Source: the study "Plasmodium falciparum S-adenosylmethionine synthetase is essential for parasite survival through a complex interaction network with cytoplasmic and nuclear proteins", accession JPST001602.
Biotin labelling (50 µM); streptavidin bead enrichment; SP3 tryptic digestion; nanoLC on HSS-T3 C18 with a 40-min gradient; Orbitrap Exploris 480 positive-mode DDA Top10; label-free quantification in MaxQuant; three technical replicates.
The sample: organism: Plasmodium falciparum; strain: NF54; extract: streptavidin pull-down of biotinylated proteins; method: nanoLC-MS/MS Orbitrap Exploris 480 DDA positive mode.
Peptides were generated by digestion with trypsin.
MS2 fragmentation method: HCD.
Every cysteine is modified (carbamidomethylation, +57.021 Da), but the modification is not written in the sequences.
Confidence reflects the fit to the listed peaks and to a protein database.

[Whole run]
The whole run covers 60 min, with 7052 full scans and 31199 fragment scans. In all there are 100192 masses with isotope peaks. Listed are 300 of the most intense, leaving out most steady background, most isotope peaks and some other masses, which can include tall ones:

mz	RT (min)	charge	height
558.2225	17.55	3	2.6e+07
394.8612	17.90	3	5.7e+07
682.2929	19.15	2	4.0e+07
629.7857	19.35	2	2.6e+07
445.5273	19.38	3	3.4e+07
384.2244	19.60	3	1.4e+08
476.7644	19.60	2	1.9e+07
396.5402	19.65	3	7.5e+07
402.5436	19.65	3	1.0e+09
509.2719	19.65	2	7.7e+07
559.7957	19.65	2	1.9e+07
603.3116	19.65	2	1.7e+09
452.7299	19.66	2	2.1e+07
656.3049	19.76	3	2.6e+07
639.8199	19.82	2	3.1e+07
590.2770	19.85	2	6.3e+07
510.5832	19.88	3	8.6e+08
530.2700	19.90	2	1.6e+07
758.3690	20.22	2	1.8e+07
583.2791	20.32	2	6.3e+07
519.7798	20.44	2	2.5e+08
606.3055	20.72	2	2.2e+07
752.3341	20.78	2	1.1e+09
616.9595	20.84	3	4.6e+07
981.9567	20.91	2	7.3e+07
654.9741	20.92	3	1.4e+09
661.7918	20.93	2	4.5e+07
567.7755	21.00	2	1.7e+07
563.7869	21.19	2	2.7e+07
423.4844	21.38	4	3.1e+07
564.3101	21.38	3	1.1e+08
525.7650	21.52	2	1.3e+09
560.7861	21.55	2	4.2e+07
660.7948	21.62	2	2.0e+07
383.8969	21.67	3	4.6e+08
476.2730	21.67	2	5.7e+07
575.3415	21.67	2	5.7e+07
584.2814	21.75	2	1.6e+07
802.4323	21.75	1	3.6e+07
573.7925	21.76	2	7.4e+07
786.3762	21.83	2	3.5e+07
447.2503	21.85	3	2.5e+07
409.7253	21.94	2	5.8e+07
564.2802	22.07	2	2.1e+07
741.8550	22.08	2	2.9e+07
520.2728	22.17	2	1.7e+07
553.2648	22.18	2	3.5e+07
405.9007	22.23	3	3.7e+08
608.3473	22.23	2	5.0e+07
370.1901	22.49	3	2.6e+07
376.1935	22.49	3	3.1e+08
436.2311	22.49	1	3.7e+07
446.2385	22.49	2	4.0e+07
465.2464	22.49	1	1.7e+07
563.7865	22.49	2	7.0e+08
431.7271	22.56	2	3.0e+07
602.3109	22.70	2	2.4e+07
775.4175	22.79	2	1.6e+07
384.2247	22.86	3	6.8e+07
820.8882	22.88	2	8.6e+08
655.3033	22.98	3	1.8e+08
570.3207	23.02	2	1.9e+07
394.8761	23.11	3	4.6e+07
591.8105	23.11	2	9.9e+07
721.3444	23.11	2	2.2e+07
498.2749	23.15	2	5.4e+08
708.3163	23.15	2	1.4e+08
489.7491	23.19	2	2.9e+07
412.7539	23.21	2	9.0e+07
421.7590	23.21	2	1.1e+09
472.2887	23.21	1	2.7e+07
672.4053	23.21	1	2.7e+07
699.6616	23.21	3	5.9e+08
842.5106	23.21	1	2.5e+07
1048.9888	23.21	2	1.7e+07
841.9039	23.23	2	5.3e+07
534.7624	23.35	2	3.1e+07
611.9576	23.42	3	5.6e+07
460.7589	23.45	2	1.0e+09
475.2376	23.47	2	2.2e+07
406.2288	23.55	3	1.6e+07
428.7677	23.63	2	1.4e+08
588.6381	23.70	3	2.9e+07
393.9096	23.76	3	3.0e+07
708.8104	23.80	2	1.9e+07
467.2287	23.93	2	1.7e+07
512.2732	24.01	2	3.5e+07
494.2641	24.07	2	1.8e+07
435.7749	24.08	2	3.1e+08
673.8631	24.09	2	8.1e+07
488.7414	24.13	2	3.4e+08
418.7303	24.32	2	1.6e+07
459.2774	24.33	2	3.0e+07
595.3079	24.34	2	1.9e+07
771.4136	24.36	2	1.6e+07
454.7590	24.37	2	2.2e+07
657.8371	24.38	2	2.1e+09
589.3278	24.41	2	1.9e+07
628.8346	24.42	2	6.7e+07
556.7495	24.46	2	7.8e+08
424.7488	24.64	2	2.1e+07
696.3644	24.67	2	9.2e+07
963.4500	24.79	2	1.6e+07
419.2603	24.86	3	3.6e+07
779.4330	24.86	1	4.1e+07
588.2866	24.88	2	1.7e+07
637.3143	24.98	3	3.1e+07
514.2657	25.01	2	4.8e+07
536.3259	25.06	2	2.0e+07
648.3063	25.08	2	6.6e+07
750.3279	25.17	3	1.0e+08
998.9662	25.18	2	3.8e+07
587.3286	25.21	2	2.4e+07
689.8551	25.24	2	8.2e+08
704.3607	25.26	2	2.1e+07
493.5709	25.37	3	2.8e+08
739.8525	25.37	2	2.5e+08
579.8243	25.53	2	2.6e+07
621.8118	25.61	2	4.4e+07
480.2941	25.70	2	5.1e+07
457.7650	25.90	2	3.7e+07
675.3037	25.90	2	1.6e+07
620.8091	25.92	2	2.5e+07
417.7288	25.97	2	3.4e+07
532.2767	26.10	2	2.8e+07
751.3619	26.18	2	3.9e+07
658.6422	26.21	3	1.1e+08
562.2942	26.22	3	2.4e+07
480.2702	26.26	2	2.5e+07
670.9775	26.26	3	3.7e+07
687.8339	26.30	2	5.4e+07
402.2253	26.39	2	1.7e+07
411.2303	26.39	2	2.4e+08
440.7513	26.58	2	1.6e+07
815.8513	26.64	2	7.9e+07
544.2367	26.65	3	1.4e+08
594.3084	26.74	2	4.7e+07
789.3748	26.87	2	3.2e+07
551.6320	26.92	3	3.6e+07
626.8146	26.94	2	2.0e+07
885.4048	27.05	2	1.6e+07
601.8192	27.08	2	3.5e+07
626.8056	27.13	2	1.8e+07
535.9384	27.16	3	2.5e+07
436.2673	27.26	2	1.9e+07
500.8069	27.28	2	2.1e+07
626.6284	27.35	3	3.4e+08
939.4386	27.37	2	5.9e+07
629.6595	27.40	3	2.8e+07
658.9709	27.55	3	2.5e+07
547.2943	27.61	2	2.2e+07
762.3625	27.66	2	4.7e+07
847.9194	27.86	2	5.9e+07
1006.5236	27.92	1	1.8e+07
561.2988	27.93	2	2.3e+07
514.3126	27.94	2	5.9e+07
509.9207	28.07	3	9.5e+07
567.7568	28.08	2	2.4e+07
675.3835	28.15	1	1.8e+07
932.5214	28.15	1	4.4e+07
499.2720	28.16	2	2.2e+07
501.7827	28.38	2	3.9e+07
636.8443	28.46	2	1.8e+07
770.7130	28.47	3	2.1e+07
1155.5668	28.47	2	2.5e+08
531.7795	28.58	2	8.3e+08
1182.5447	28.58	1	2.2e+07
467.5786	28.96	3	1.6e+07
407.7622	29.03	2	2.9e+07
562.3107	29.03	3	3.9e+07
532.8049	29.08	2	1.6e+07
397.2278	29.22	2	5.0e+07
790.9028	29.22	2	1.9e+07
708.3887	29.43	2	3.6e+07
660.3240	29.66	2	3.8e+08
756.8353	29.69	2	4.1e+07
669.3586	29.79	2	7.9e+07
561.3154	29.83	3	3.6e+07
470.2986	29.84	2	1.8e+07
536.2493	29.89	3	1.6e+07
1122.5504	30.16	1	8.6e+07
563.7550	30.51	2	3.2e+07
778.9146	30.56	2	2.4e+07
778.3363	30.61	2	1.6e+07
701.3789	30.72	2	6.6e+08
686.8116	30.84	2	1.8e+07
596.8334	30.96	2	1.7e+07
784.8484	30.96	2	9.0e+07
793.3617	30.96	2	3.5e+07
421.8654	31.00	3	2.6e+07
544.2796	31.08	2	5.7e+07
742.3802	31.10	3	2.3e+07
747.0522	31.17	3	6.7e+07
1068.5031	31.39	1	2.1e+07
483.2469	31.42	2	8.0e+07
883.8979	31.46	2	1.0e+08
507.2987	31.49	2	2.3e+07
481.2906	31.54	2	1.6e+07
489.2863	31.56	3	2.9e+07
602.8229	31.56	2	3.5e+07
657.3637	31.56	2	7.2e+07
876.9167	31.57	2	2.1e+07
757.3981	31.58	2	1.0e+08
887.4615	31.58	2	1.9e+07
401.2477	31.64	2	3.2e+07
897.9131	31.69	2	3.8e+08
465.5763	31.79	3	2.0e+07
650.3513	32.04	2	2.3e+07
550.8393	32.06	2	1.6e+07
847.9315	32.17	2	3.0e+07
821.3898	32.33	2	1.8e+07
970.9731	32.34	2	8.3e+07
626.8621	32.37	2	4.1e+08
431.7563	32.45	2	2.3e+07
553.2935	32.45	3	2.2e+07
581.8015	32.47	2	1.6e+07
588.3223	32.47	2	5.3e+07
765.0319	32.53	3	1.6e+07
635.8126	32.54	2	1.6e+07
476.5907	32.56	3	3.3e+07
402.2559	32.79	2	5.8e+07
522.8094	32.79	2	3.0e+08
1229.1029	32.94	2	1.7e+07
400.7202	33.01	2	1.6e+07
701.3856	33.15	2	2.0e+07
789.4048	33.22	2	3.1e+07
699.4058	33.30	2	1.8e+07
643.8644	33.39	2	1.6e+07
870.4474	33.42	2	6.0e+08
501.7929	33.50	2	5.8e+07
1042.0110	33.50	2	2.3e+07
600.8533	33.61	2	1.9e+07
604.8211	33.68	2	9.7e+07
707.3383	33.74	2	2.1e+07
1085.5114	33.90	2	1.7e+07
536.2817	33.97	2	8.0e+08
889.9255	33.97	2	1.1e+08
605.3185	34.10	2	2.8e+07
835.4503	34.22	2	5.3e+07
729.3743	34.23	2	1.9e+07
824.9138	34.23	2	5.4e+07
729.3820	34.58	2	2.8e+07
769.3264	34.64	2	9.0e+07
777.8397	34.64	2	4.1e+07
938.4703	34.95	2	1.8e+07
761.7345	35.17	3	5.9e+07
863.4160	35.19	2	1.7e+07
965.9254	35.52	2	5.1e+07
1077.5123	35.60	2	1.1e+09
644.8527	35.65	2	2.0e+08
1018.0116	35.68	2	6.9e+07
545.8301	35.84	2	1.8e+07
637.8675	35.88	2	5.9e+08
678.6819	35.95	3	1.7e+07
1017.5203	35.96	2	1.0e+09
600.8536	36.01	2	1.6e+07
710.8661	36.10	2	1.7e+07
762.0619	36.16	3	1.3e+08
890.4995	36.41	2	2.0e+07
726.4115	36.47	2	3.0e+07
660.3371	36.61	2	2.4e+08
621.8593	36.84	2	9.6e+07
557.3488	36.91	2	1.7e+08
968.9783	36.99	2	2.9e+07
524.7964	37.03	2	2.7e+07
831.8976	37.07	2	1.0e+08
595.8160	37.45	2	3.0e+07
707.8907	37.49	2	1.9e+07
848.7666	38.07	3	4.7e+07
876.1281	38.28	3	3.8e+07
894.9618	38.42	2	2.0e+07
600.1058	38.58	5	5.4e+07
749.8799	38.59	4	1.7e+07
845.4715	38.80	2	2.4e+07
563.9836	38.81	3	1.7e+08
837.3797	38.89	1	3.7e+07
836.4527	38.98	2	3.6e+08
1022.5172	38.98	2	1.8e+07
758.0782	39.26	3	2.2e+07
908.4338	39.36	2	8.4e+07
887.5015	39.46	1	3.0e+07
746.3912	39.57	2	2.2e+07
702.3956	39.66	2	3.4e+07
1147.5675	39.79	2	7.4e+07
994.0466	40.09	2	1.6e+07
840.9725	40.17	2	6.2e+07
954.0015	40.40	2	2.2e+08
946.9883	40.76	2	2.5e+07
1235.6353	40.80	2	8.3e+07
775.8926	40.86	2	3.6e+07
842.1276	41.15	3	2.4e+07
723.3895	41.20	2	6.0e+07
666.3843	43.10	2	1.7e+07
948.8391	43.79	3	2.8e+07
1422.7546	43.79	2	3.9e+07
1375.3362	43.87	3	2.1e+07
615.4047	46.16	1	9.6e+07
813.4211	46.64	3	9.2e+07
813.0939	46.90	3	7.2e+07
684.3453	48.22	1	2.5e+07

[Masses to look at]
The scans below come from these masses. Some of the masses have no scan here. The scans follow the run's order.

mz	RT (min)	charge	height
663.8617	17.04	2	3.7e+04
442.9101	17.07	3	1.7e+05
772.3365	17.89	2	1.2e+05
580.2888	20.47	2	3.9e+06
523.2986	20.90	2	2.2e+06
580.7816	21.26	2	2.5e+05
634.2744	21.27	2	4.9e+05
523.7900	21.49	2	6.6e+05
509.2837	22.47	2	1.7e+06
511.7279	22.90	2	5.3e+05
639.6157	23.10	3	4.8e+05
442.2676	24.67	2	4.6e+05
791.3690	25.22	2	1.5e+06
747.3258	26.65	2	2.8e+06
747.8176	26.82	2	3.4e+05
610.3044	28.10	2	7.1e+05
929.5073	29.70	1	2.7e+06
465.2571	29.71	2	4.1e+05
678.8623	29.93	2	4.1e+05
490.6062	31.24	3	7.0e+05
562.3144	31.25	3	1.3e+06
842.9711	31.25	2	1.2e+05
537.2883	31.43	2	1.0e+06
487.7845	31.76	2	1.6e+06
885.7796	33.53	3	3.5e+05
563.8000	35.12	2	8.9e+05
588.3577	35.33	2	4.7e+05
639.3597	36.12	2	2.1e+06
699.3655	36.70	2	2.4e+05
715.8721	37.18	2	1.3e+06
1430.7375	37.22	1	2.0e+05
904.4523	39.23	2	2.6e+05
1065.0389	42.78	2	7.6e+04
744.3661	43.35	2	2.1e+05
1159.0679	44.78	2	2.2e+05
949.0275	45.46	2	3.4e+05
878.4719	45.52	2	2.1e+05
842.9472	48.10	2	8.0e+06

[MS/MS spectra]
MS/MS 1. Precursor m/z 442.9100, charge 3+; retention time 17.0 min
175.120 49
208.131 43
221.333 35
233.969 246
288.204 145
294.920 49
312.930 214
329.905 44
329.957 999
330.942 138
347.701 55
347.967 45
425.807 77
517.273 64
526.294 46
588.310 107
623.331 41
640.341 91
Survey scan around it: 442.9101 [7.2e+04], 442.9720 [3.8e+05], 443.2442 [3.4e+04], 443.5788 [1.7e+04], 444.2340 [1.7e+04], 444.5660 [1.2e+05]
Ion assignments:
175.120 → y1
288.204 → y2
517.273 → y4
526.294 → b5
588.310 → y5
640.341 → b6
Proposed sequence: KPVNSNVANDIR
Posterior probability: 99%

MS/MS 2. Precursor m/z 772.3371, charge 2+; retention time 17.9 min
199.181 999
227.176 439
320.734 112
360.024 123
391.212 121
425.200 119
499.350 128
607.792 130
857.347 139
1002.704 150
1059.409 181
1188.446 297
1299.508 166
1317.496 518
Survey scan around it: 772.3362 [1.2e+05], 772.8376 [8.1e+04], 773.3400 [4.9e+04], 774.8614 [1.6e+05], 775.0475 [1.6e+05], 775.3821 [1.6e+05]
Ion assignments:
199.181 → a2
227.176 → b2
425.200 → y3
857.347 → y7
1059.409 → y9
1188.446 → y10
1317.496 → y11
Proposed sequence: IIEESDESTDYDK
Posterior probability: 90%

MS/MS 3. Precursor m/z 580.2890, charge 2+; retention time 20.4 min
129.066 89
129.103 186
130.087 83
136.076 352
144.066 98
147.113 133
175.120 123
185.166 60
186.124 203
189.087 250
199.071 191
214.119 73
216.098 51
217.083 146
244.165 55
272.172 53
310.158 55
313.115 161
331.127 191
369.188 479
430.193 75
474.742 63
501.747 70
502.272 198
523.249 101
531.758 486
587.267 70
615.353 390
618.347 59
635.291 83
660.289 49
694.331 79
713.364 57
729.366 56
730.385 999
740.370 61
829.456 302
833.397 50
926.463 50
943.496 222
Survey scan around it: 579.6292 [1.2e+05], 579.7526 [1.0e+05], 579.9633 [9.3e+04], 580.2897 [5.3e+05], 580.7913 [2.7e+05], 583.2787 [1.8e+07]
Ion assignments:
175.120 → y1
186.124 → int. NV-CO
189.087 → a2
199.071 → b2-H2O
214.119 → int. NV
216.098 → int. TN
217.083 → b2
313.115 → b3-H2O
331.127 → b3
430.193 → b4
502.272 → y4
615.353 → y5
713.364 → y6-NH3
730.385 → y6
829.456 → y7
926.463 → y8-NH3
943.496 → y8
Proposed sequence: DTNVDLNNVR
Posterior probability: 99%

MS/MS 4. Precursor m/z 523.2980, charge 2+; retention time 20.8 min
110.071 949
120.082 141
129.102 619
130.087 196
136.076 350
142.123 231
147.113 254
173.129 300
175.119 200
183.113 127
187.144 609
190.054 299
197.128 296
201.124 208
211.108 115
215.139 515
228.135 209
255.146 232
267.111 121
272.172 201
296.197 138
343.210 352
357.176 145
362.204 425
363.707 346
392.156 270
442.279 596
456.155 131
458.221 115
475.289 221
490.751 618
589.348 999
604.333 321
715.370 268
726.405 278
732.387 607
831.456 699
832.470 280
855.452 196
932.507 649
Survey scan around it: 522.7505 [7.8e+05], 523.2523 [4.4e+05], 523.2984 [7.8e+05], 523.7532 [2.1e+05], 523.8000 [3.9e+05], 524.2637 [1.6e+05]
Ion assignments:
129.102 → y1-H2O
130.087 → y1-NH3
147.113 → y1
187.144 → a2
197.128 → b2-H2O
215.139 → b2
296.197 → b3-H2O
357.176 → int. VQE
362.204 → y3
475.289 → y4
604.333 → y5
715.370 → y6-NH3
732.387 → y6
831.456 → y7
932.507 → y8
Proposed sequence: ITVQEISQK
Posterior probability: 99%

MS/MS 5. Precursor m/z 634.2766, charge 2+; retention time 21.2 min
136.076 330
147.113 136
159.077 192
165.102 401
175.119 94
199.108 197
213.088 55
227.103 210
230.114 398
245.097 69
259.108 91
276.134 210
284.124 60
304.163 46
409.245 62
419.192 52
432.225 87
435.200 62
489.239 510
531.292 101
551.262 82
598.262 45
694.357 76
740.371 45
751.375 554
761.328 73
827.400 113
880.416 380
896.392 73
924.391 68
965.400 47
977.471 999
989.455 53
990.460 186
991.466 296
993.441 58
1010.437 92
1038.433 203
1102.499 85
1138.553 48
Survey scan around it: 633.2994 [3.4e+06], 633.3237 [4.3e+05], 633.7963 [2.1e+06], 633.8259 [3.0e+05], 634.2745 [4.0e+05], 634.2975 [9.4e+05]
Ion assignments:
136.076 → imm Y
213.088 → y2-NH3
230.114 → y2
435.200 → b3
598.262 → b4
761.328 → b5
896.392 → a6
924.391 → b6
1010.437 → a7
1038.433 → b7
Proposed sequence: RYDYYYNPN
Posterior probability: 99%

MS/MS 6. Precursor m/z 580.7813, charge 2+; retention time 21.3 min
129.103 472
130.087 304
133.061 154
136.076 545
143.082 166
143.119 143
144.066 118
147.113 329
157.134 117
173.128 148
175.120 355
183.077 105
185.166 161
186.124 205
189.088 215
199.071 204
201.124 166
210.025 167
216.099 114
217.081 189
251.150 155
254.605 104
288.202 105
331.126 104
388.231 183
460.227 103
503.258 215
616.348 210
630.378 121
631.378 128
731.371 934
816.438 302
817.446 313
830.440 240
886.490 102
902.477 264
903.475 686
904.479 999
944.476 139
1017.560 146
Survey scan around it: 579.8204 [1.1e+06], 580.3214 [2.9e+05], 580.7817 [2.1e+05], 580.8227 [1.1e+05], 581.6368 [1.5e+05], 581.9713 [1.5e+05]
Relative to scan 3, this peptide measures about 0.98 Da heavier. Shared peaks include scan 3's b2, b3 and y1. Moved by the same mass: that scan's y4 to 503.258, y5 to 616.348, y6 to 731.371, y7 to 830.440, y8 to 944.476.
Ion assignments:
175.120 → y1
189.088 → a2
199.071 → b2-H2O
217.081 → b2
331.126 → b3
388.231 → y3
503.258 → y4
616.348 → y5
731.371 → y6
830.440 → y7
944.476 → y8
Proposed sequence: DTNVDLN[Deamidated]NVR
Posterior probability: 98%

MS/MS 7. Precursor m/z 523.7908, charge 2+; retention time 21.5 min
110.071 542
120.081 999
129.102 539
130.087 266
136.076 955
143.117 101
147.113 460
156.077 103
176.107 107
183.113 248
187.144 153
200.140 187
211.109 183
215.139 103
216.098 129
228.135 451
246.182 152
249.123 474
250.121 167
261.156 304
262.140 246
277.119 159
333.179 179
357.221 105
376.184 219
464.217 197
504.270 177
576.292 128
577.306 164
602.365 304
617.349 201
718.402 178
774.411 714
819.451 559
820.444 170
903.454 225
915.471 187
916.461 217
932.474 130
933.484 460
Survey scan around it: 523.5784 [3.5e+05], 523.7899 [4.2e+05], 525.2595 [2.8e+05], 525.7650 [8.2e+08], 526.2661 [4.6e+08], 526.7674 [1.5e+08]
Ion assignments:
129.102 → y1-H2O
130.087 → y1-NH3
147.113 → y1
200.140 → a2
211.109 → b2-NH3
228.135 → b2
246.182 → y2
504.270 → y4
617.349 → y5
718.402 → y6
819.451 → y7
915.471 → y8-H2O
916.461 → y8-NH3
933.484 → y8
Proposed sequence: INTTLEEVK
Posterior probability: 99%

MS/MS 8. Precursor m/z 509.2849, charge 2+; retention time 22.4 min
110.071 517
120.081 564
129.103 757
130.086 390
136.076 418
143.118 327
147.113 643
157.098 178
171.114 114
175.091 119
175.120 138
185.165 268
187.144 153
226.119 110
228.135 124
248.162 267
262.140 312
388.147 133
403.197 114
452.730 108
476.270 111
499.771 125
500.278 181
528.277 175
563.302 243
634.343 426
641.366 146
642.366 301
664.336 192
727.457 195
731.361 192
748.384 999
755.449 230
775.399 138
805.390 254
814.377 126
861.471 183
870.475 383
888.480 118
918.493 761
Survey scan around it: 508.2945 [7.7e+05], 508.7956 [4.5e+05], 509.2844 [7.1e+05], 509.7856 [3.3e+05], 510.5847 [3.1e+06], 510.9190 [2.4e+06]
Ion assignments:
129.103 → a2
130.086 → y1-NH3
143.118 → int. GI-CO
147.113 → y1
157.098 → b2
171.114 → int. GI
228.135 → int. IN
248.162 → y2
388.147 → int. NASD
476.270 → y4
500.278 → parent-H2O 2+
563.302 → y5
634.343 → y6
731.361 → y7-NH3
748.384 → y7
861.471 → y8
918.493 → y9
Proposed sequence: VGINASDITK
Posterior probability: 99%

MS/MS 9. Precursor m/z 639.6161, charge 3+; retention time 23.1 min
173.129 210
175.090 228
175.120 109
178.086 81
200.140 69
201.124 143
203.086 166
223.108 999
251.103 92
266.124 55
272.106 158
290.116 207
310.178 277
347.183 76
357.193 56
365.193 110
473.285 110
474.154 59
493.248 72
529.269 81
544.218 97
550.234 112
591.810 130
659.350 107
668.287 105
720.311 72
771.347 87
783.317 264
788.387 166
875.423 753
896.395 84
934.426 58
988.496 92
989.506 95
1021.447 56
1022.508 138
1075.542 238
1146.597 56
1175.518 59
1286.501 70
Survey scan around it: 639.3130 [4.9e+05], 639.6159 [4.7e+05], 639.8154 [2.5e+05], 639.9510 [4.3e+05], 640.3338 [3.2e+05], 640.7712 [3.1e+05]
Ion assignments:
223.108 → a2
251.103 → b2
310.178 → y2
365.193 → int. NIH
544.218 → int. HQYD
668.287 → y5
720.311 → y11 2+
783.317 → y6
896.395 → y7
1021.447 → b8
Proposed sequence: SYNIHQYDIDENDYK
Posterior probability: 90%

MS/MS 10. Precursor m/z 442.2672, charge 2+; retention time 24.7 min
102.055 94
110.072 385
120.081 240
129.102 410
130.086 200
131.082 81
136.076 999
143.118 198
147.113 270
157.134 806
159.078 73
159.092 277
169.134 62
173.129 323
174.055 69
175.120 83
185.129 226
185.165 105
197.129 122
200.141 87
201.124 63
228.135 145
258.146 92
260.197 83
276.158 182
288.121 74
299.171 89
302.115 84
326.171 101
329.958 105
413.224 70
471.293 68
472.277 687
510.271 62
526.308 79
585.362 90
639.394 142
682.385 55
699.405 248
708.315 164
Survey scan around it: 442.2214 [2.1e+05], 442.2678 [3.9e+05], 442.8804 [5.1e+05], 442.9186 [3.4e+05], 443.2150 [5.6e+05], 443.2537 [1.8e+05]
Ion assignments:
102.055 → imm E
129.102 → y1-H2O
130.086 → y1-NH3
147.113 → y1
157.134 → a2
185.129 → b2
258.146 → y2-H2O
276.158 → y2
299.171 → b3
326.171 → int. PVE
472.277 → y4
585.362 → y5
699.405 → y6
Proposed sequence: ALNIPVEK
Posterior probability: 99%

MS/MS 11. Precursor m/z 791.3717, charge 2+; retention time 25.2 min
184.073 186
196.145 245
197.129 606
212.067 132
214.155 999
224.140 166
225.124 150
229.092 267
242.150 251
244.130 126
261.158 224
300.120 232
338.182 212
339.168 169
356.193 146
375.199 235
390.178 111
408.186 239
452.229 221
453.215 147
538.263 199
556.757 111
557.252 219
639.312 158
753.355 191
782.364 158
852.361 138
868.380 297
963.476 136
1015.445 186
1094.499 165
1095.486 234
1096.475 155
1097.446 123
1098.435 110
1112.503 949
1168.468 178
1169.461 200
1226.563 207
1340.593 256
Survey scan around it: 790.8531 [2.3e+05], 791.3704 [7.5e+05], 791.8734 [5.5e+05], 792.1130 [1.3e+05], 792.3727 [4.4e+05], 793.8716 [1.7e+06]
Ion assignments:
214.155 → a2
224.140 → b2-H2O
225.124 → b2-NH3
229.092 → int. NN
242.150 → b2
244.130 → y2-NH3
261.158 → y2
338.182 → b3-H2O
339.168 → b3-NH3
356.193 → b3
375.199 → y3
452.229 → b4-H2O
453.215 → b4-NH3
538.263 → y4
556.757 → y9 2+
639.312 → y5
753.355 → y6
782.364 → parent-H2O 2+
868.380 → y7
1015.445 → y8
1094.499 → y9-H2O
1095.486 → y9-NH3
1112.503 → y9
1340.593 → y11
Proposed sequence: QINNPFDNTYNNK
Posterior probability: 99%

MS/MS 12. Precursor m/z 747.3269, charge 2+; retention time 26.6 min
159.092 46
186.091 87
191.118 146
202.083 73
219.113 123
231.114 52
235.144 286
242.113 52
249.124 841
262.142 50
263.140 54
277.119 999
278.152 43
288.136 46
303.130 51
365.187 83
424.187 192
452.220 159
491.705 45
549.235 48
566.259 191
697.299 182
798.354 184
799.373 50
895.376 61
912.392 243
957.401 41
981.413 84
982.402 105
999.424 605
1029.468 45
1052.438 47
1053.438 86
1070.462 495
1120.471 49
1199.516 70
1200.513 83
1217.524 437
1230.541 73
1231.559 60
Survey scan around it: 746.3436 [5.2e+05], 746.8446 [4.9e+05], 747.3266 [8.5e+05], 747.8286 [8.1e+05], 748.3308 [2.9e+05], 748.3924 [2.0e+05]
Ion assignments:
191.118 → int. FA-CO
202.083 → int. SN
219.113 → int. FA
249.124 → a2
277.119 → b2
278.152 → y2
303.130 → int. SNT
365.187 → y3
424.187 → b3
452.220 → y4
491.705 → y9-NH3 2+
549.235 → y5-NH3
566.259 → y5
697.299 → y6
798.354 → y7
895.376 → y8-NH3
912.392 → y8
981.413 → y9-H2O
982.402 → y9-NH3
999.424 → y9
1052.438 → y10-H2O
1053.438 → y10-NH3
1070.462 → y10
1199.516 → y11-H2O
1200.513 → y11-NH3
1217.524 → y11
Proposed sequence: FEFASNTMNSSMK
Posterior probability: 99%

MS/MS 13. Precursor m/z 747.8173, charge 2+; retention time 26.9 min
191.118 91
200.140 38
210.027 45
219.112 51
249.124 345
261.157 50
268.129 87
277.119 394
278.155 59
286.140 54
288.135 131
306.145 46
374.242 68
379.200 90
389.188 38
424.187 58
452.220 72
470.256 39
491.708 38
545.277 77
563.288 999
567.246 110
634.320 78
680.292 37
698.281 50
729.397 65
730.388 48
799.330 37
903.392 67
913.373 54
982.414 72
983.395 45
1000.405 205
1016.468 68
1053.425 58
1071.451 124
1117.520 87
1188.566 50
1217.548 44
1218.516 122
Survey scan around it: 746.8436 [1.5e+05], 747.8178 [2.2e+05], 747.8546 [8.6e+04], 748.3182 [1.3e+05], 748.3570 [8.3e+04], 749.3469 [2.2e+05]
Relative to scan 12, this peptide measures about 0.98 Da heavier. Recurring here: scan 12's b2, b3, y2 and y4. Moved by the same mass: scan 12's y5 to 567.246, y6 to 698.281, y7 to 799.330, y8 to 913.373, y9 to 1000.405.
Ion assignments:
191.118 → int. FA-CO
219.112 → int. FA
249.124 → a2
277.119 → b2
278.155 → y2
288.135 → int. FAS-H2O
306.145 → int. FAS
424.187 → b3
452.220 → y4
491.708 → y9-H2O 2+
567.246 → y5
698.281 → y6
799.330 → y7
913.373 → y8
982.414 → y9-H2O
983.395 → y9-NH3
1000.405 → y9
1053.425 → y10-H2O
1071.451 → y10
1218.516 → y11
Proposed sequence: FEFASNTMN[Deamidated]SSMK
Posterior probability: 99%

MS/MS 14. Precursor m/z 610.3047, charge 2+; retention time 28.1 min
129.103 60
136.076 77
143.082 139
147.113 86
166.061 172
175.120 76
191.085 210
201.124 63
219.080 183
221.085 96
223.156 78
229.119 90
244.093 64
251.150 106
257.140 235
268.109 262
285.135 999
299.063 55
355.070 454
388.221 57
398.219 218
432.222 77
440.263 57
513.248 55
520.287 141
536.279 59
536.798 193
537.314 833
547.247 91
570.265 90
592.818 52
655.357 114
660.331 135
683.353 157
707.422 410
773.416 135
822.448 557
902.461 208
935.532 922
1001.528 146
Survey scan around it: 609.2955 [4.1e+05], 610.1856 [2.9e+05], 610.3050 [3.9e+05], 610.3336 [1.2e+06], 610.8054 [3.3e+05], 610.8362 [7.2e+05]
Ion assignments:
175.120 → y1
191.085 → a2
219.080 → b2
432.222 → y3
547.247 → y4
655.357 → b6-H2O
660.331 → y5
773.416 → y6
902.461 → y7
1001.528 → y8
Proposed sequence: SMVELIDQER
Posterior probability: 99%

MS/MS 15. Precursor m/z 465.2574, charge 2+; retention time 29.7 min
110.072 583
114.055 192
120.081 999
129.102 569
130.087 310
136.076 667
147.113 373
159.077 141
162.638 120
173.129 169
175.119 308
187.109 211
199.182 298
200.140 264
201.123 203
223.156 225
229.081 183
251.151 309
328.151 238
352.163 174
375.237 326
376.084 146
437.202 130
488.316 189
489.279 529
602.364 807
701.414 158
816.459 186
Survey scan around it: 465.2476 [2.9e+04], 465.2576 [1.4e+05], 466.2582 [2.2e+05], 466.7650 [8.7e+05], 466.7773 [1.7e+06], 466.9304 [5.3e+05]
Ion assignments:
114.055 → b1
175.119 → y1
229.081 → b2
328.151 → b3
375.237 → y3
489.279 → y4
602.364 → y5
816.459 → y7
Proposed sequence: [Acetyl]-ADVINISR
Posterior probability: 99%

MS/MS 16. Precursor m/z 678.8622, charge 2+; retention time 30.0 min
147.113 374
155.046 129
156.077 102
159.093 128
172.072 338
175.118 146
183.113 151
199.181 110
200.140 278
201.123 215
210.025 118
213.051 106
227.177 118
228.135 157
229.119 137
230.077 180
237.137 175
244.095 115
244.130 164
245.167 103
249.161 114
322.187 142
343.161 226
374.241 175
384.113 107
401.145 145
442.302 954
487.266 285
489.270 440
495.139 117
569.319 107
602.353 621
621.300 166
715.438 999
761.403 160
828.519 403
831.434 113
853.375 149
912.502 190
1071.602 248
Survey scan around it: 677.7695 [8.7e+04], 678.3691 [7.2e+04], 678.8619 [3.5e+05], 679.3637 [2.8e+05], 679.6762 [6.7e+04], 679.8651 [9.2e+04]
Ion assignments:
147.113 → y1
155.046 → b2-NH3
172.072 → b2
199.181 → int. IL-CO
200.140 → int. NL-CO
201.123 → int. LD-CO
227.177 → int. IL
228.135 → int. NL
229.119 → int. LD
230.077 → int. ND
244.095 → int. DQ
343.161 → int. LDN
374.241 → y3
384.113 → b4-NH3
401.145 → b4
489.270 → y4
602.353 → y5
715.438 → y6
828.519 → y7
1071.602 → y9
Proposed sequence: GNNDQILLDNLK
Posterior probability: 99%

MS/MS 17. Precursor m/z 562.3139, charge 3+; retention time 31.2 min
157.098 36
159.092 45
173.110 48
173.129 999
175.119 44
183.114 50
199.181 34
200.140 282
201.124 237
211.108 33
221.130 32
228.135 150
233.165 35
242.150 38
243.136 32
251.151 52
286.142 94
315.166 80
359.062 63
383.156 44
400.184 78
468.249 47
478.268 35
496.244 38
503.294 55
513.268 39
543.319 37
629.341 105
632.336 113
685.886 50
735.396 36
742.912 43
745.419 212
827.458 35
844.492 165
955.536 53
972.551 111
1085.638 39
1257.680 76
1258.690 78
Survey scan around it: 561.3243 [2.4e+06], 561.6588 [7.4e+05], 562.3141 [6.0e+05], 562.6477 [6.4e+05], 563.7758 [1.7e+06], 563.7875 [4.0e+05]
Ion assignments:
173.129 → a2
183.114 → b2-H2O
200.140 → int. LN-CO
201.124 → b2
228.135 → int. LN
242.150 → int. IQ
243.136 → int. LE
286.142 → int. LGD
315.166 → b3
400.184 → int. NLGD
468.249 → b5-NH3
478.268 → y8-NH3 2+
503.294 → y4
543.319 → y9 2+
629.341 → y11 2+
632.336 → y5
685.886 → y12 2+
742.912 → y13 2+
745.419 → y6
827.458 → y7-NH3
844.492 → y7
972.551 → y8
1085.638 → y9
1257.680 → y11
1258.690 → y11 13C
Proposed sequence: SLNLGDIQVLENNKK
Posterior probability: 99%

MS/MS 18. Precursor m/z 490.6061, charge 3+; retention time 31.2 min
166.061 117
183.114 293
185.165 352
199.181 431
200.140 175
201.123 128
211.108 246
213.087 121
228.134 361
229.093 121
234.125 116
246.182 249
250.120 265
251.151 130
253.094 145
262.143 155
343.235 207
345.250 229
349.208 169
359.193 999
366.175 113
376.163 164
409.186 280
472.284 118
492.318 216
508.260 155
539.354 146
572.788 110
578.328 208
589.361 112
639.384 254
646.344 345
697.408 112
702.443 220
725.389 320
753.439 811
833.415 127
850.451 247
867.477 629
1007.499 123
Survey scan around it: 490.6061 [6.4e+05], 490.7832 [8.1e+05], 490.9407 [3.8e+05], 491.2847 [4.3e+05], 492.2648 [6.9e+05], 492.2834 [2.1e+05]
Ion assignments:
185.165 → a2
262.143 → y2
359.193 → y3
366.175 → int. IHD
472.284 → y4
572.788 → y10 2+
578.328 → b5
646.344 → y6
697.408 → a6
725.389 → b6
1007.499 → y9
Proposed sequence: VLIHDFVSSLPDK
Posterior probability: 99%

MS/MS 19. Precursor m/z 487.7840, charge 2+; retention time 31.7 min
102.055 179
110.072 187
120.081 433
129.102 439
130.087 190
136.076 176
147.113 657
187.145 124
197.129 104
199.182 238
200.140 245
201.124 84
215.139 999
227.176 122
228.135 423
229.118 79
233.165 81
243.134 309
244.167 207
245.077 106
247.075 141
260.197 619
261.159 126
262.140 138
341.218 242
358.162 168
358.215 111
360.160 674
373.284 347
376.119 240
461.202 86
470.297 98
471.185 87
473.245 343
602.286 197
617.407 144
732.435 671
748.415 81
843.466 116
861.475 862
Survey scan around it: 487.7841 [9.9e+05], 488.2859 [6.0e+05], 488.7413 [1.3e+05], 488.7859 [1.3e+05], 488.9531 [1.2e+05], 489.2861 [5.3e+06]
Ion assignments:
102.055 → imm E
129.102 → y1-H2O
130.087 → y1-NH3
147.113 → y1
199.182 → int. IL-CO
215.139 → a2
227.176 → int. IL
243.134 → b2
245.077 → int. ED
247.075 → int. DM
260.197 → y2
358.162 → b3
358.215 → int. MIL
360.160 → int. DMI
373.284 → y3
376.119 → int. EDM
473.245 → int. DMIL
602.286 → b5
617.407 → y5
732.435 → y6
843.466 → y7-H2O
861.475 → y7
Proposed sequence: IEDMILIK
Posterior probability: 99%

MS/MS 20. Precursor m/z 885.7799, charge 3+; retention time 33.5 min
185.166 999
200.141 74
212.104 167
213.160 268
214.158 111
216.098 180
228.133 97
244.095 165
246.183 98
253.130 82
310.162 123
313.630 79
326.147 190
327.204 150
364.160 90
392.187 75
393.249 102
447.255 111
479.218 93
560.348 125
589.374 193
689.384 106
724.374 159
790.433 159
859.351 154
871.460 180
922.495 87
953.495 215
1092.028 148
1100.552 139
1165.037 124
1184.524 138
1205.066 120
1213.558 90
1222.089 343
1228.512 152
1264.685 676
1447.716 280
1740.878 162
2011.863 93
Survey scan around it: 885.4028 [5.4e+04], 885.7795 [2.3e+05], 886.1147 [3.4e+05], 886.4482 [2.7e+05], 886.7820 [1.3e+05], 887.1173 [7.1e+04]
Ion assignments:
185.166 → a2
213.160 → b2
216.098 → int. NE-CO
244.095 → int. NE
246.183 → y2
327.204 → b3
364.160 → int. PEH
447.255 → y4
560.348 → y5
689.384 → y6
790.433 → y7
953.495 → y8
1092.028 → y19-NH3 2+
1100.552 → y19 2+
1222.089 → y21 2+
1264.685 → y11
Proposed sequence: VINENDETPEHLPTIYTELSNVK
Posterior probability: 90%

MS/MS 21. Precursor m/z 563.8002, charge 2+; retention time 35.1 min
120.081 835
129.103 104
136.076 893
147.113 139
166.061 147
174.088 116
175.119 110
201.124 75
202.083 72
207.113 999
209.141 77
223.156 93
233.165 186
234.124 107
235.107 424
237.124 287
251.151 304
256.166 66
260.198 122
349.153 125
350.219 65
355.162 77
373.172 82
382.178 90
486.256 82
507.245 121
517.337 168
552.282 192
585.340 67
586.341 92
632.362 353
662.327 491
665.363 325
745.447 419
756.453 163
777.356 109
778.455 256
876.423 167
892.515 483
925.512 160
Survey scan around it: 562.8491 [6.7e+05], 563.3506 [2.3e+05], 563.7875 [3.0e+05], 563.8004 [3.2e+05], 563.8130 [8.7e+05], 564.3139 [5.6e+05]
Ion assignments:
120.081 → imm F
174.088 → a2
175.119 → y1
202.083 → b2
349.153 → b3
552.282 → y4
665.363 → y5
778.455 → y6
925.512 → y7
Proposed sequence: NSFLLFTER
Posterior probability: 99%
Another precursor seems to contribute: LHVDPENFR [z=2] - b2 251.151, b3 350.219, y5 662.327, y6 777.356, y7 876.423

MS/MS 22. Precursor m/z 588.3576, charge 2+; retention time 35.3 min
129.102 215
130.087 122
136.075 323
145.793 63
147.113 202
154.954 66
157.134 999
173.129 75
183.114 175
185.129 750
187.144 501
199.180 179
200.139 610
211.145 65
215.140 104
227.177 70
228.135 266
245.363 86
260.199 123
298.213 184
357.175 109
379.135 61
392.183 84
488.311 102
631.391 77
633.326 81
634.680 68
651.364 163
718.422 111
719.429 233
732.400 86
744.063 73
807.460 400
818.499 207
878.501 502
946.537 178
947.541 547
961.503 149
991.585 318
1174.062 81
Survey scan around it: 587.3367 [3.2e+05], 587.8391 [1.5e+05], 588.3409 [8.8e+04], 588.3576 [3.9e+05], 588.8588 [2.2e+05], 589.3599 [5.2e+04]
Ion assignments:
129.102 → y1-H2O
130.087 → y1-NH3
136.075 → imm Y
147.113 → y1
157.134 → a2
185.129 → b2
199.180 → int. IL-CO
227.177 → int. IL
228.135 → int. AGV
260.199 → y2
298.213 → b3
392.183 → int. VYE
488.311 → y4
651.364 → y5
807.460 → y7
878.501 → y8
991.585 → y9
Proposed sequence: AILAGVYEVIK
Posterior probability: 99%

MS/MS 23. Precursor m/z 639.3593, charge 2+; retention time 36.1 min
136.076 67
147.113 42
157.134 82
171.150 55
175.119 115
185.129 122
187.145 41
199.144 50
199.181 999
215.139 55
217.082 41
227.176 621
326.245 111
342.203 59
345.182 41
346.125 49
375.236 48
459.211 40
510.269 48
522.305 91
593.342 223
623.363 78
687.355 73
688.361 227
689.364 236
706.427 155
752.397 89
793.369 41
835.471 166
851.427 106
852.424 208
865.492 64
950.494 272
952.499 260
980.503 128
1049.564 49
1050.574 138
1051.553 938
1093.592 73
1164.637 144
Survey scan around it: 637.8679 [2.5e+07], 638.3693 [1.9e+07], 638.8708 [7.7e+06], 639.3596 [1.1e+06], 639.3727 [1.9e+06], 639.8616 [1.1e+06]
Ion assignments:
157.134 → int. IA-CO
175.119 → y1
185.129 → int. IA
187.145 → int. LT-CO
199.181 → a2
215.139 → int. LT
217.082 → int. TD
227.176 → b2
346.125 → int. TDE
375.236 → y3
459.211 → int. LTDE
522.305 → y4
593.342 → y5
706.427 → y6
835.471 → y7
950.494 → y8
1051.553 → y9
1164.637 → y10
Proposed sequence: ILTDEIAFSLR
Posterior probability: 99%

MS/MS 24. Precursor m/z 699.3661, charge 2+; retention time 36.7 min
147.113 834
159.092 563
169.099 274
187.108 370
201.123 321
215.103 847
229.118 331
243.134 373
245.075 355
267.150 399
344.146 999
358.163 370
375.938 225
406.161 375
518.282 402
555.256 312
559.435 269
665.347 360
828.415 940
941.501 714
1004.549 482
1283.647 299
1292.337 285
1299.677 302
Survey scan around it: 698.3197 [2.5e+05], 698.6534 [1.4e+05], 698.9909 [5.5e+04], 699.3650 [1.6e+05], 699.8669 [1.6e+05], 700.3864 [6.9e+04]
Ion assignments:
147.113 → y1
187.108 → a2
215.103 → b2
243.134 → int. EL
245.075 → int. DE
344.146 → b3
358.163 → int. DEL
406.161 → int. FEE
518.282 → y4
665.347 → y5
828.415 → y6
941.501 → y7
Proposed sequence: VDELLYFEEIK
Posterior probability: 99%

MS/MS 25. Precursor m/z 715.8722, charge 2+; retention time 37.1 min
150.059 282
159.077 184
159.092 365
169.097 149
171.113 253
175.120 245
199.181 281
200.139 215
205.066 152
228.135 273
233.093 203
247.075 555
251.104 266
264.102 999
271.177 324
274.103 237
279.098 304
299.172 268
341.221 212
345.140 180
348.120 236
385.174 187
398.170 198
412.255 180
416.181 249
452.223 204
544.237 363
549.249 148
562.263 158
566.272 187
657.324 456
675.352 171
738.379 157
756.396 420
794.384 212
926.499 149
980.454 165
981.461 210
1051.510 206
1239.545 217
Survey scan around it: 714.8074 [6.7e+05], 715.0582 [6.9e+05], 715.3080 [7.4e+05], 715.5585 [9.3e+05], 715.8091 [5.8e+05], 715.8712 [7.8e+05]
Ion assignments:
150.059 → y1
159.077 → b2
171.113 → int. IG
200.139 → int. IN-CO
228.135 → int. IN
247.075 → y2-NH3
264.102 → y2
274.103 → b3
299.172 → int. IGAG
341.221 → int. QIV
345.140 → b4
398.170 → b5-H2O
412.255 → int. AQIV
416.181 → b5
544.237 → b6
562.263 → y6
657.324 → b7
675.352 → y7
738.379 → b8-H2O
756.396 → b8
926.499 → b10
Proposed sequence: TGDAAQIVIGAGINM
Posterior probability: 99%

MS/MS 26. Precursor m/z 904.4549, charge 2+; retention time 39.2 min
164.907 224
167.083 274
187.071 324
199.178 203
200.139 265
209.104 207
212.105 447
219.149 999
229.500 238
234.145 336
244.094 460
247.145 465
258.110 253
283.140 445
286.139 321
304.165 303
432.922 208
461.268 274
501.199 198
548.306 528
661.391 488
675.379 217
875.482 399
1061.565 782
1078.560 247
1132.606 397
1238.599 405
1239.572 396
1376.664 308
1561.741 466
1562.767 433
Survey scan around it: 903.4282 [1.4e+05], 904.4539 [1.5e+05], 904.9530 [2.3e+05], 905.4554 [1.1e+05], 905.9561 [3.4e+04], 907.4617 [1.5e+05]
Ion assignments:
187.071 → int. GE
219.149 → a2
234.145 → y2
244.094 → int. EN
247.145 → b2
286.139 → int. VGE
304.165 → b3
461.268 → y4
548.306 → y5
661.391 → y6
875.482 → y8
1061.565 → y9
1132.606 → y10
1561.741 → y14
Proposed sequence: FVGENEAWDVISNISK
Posterior probability: 90%

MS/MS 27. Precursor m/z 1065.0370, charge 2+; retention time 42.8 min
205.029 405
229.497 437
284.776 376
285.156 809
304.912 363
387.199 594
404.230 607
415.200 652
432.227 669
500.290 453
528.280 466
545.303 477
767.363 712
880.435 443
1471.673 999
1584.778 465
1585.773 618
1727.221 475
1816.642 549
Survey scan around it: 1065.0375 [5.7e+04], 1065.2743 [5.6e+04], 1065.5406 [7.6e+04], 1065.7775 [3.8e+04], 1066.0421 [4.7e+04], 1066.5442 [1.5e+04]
Ion assignments:
285.156 → b3
404.230 → a4
415.200 → b4-NH3
432.227 → b4
528.280 → b5-NH3
545.303 → b5
767.363 → y6
880.435 → y7
1471.673 → y12
1584.778 → y13
1585.773 → y13 13C
Proposed sequence: LGNFLINSNEFLNTFEEK
Posterior probability: 90%

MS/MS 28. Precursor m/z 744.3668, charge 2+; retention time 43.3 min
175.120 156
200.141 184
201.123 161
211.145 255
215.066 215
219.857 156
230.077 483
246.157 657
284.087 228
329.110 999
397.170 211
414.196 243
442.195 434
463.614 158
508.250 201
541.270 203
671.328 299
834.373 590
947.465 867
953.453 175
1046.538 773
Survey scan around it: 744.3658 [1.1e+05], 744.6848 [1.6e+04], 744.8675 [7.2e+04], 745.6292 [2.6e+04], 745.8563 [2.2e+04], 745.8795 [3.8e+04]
Ion assignments:
175.120 → y1
215.066 → b2
230.077 → int. DN
246.157 → y2
329.110 → b3
414.196 → a4
442.195 → b4
508.250 → y4
541.270 → b5
671.328 → y5
834.373 → y6
947.465 → y7
1046.538 → y8
Proposed sequence: [Acetyl]-GDNIVLYYFDAR
Posterior probability: 99%

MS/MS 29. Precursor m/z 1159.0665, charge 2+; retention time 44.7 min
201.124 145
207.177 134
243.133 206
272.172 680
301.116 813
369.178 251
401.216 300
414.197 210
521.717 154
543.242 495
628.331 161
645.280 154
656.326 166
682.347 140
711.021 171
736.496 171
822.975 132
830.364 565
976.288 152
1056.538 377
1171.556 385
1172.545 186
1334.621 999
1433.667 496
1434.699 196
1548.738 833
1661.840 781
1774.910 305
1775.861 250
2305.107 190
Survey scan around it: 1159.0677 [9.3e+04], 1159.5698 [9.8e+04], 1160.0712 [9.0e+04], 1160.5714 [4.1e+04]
Ion assignments:
243.133 → int. LE
272.172 → y2
301.116 → b3
401.216 → y3
414.197 → b4
543.242 → b5
628.331 → a6
645.280 → y5
656.326 → b6
830.364 → y7
1056.538 → y9
1171.556 → y10
1334.621 → y11
1433.667 → y12
1548.738 → y13
1774.910 → y15
Proposed sequence: ANDLEILDVYDLINAEDEPR
Posterior probability: 99%

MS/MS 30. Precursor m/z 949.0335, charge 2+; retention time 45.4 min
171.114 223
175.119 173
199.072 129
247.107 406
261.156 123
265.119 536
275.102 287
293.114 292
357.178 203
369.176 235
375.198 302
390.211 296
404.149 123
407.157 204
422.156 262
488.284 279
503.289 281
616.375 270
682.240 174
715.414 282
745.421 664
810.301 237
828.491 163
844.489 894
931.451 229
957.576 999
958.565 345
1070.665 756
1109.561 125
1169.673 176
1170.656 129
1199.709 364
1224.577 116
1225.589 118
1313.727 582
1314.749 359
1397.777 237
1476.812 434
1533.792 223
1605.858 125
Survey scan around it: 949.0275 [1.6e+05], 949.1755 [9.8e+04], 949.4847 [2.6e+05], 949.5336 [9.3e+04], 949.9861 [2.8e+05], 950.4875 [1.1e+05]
Ion assignments:
171.114 → b2
261.156 → y2
369.176 → b4-H2O
375.198 → y3
488.284 → y4
715.414 → y6
828.491 → y7
1169.673 → y10
1397.777 → y12
Proposed sequence: GLESIDLNNLINIINNK
Posterior probability: 90%
Another precursor seems to contribute: EYEYNELLVELLTNR [z=2] - y1 175.119, b2 293.114, y3 390.211, b3 422.156, y5 616.375, y6 745.421, y7 844.489, y8 957.576, y9 1070.665, y10 1199.709, y12 1476.812, y13 1605.858

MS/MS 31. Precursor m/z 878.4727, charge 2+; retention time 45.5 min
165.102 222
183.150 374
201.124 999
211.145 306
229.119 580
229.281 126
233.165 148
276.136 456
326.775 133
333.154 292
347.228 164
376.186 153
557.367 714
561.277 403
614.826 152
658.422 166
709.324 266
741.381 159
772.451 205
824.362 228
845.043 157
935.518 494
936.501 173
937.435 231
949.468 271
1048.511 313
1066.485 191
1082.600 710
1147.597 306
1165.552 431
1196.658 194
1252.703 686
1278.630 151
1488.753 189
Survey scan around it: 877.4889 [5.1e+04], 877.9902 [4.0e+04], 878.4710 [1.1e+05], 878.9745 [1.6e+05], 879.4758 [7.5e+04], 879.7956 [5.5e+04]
Ion assignments:
183.150 → int. PL-CO
201.124 → a2
211.145 → int. PL
229.119 → b2
276.136 → int. FQ
333.154 → int. FQG
347.228 → y3
376.186 → b3
557.367 → y5
561.277 → b5
658.422 → y6
772.451 → y7
935.518 → y8
1082.600 → y9
1252.703 → y11
1278.630 → b11-H2O
Proposed sequence: DIFQGLFYNTPLSIK
Posterior probability: 99%

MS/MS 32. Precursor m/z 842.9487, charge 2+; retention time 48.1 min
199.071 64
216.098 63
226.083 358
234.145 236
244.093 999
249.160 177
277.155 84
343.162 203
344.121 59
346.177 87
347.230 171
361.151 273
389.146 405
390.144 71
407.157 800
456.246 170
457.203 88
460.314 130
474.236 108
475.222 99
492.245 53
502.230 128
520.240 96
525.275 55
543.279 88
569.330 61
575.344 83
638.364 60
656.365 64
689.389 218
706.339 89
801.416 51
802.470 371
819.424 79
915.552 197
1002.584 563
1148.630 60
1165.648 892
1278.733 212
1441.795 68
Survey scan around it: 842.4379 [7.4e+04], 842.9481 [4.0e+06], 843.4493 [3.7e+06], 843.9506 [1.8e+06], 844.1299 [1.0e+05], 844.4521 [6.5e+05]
Ion assignments:
216.098 → a2
226.083 → b2-H2O
234.145 → y2
244.093 → b2
249.160 → int. YI-CO
277.155 → int. YI
343.162 → int. LND
347.230 → y3
389.146 → b3-H2O
407.157 → b3
456.246 → int. ILND
460.314 → y4
492.245 → a4
502.230 → b4-H2O
520.240 → b4
575.344 → y5
689.389 → y6
802.470 → y7
915.552 → y8
1002.584 → y9
1148.630 → y10-NH3
1165.648 → y10
1278.733 → y11
1441.795 → y12
Proposed sequence: ENYIYSILNDIISK
Posterior probability: 99%

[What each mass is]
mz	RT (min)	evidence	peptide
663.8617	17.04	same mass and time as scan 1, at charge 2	KPVNSNVANDIR
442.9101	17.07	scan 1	KPVNSNVANDIR
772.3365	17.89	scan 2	IIEESDESTDYDK
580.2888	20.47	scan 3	DTNVDLNNVR
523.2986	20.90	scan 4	ITVQEISQK
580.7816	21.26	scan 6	DTNVDLN[Deamidated]NVR
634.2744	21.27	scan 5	RYDYYYNPN
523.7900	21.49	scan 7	INTTLEEVK
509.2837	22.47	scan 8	VGINASDITK
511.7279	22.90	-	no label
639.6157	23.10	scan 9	SYNIHQYDIDENDYK
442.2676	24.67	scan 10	ALNIPVEK
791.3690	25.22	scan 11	QINNPFDNTYNNK
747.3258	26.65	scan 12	FEFASNTMNSSMK
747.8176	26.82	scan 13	FEFASNTMN[Deamidated]SSMK
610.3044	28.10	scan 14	SMVELIDQER
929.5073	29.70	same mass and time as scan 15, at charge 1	[Acetyl]-ADVINISR
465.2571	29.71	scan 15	[Acetyl]-ADVINISR
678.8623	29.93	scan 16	GNNDQILLDNLK
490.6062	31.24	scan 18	VLIHDFVSSLPDK
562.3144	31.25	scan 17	SLNLGDIQVLENNKK
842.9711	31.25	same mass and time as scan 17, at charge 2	SLNLGDIQVLENNKK
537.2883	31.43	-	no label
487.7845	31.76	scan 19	IEDMILIK
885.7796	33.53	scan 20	VINENDETPEHLPTIYTELSNVK
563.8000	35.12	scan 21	NSFLLFTER
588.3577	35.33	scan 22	AILAGVYEVIK
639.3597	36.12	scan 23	ILTDEIAFSLR
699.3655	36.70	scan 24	VDELLYFEEIK
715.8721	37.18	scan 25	TGDAAQIVIGAGINM
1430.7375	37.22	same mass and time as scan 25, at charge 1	TGDAAQIVIGAGINM
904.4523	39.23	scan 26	FVGENEAWDVISNISK
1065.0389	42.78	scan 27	LGNFLINSNEFLNTFEEK
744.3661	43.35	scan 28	[Acetyl]-GDNIVLYYFDAR
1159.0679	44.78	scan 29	ANDLEILDVYDLINAEDEPR
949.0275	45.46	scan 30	GLESIDLNNLINIINNK
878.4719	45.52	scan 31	DIFQGLFYNTPLSIK
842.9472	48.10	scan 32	ENYIYSILNDIISK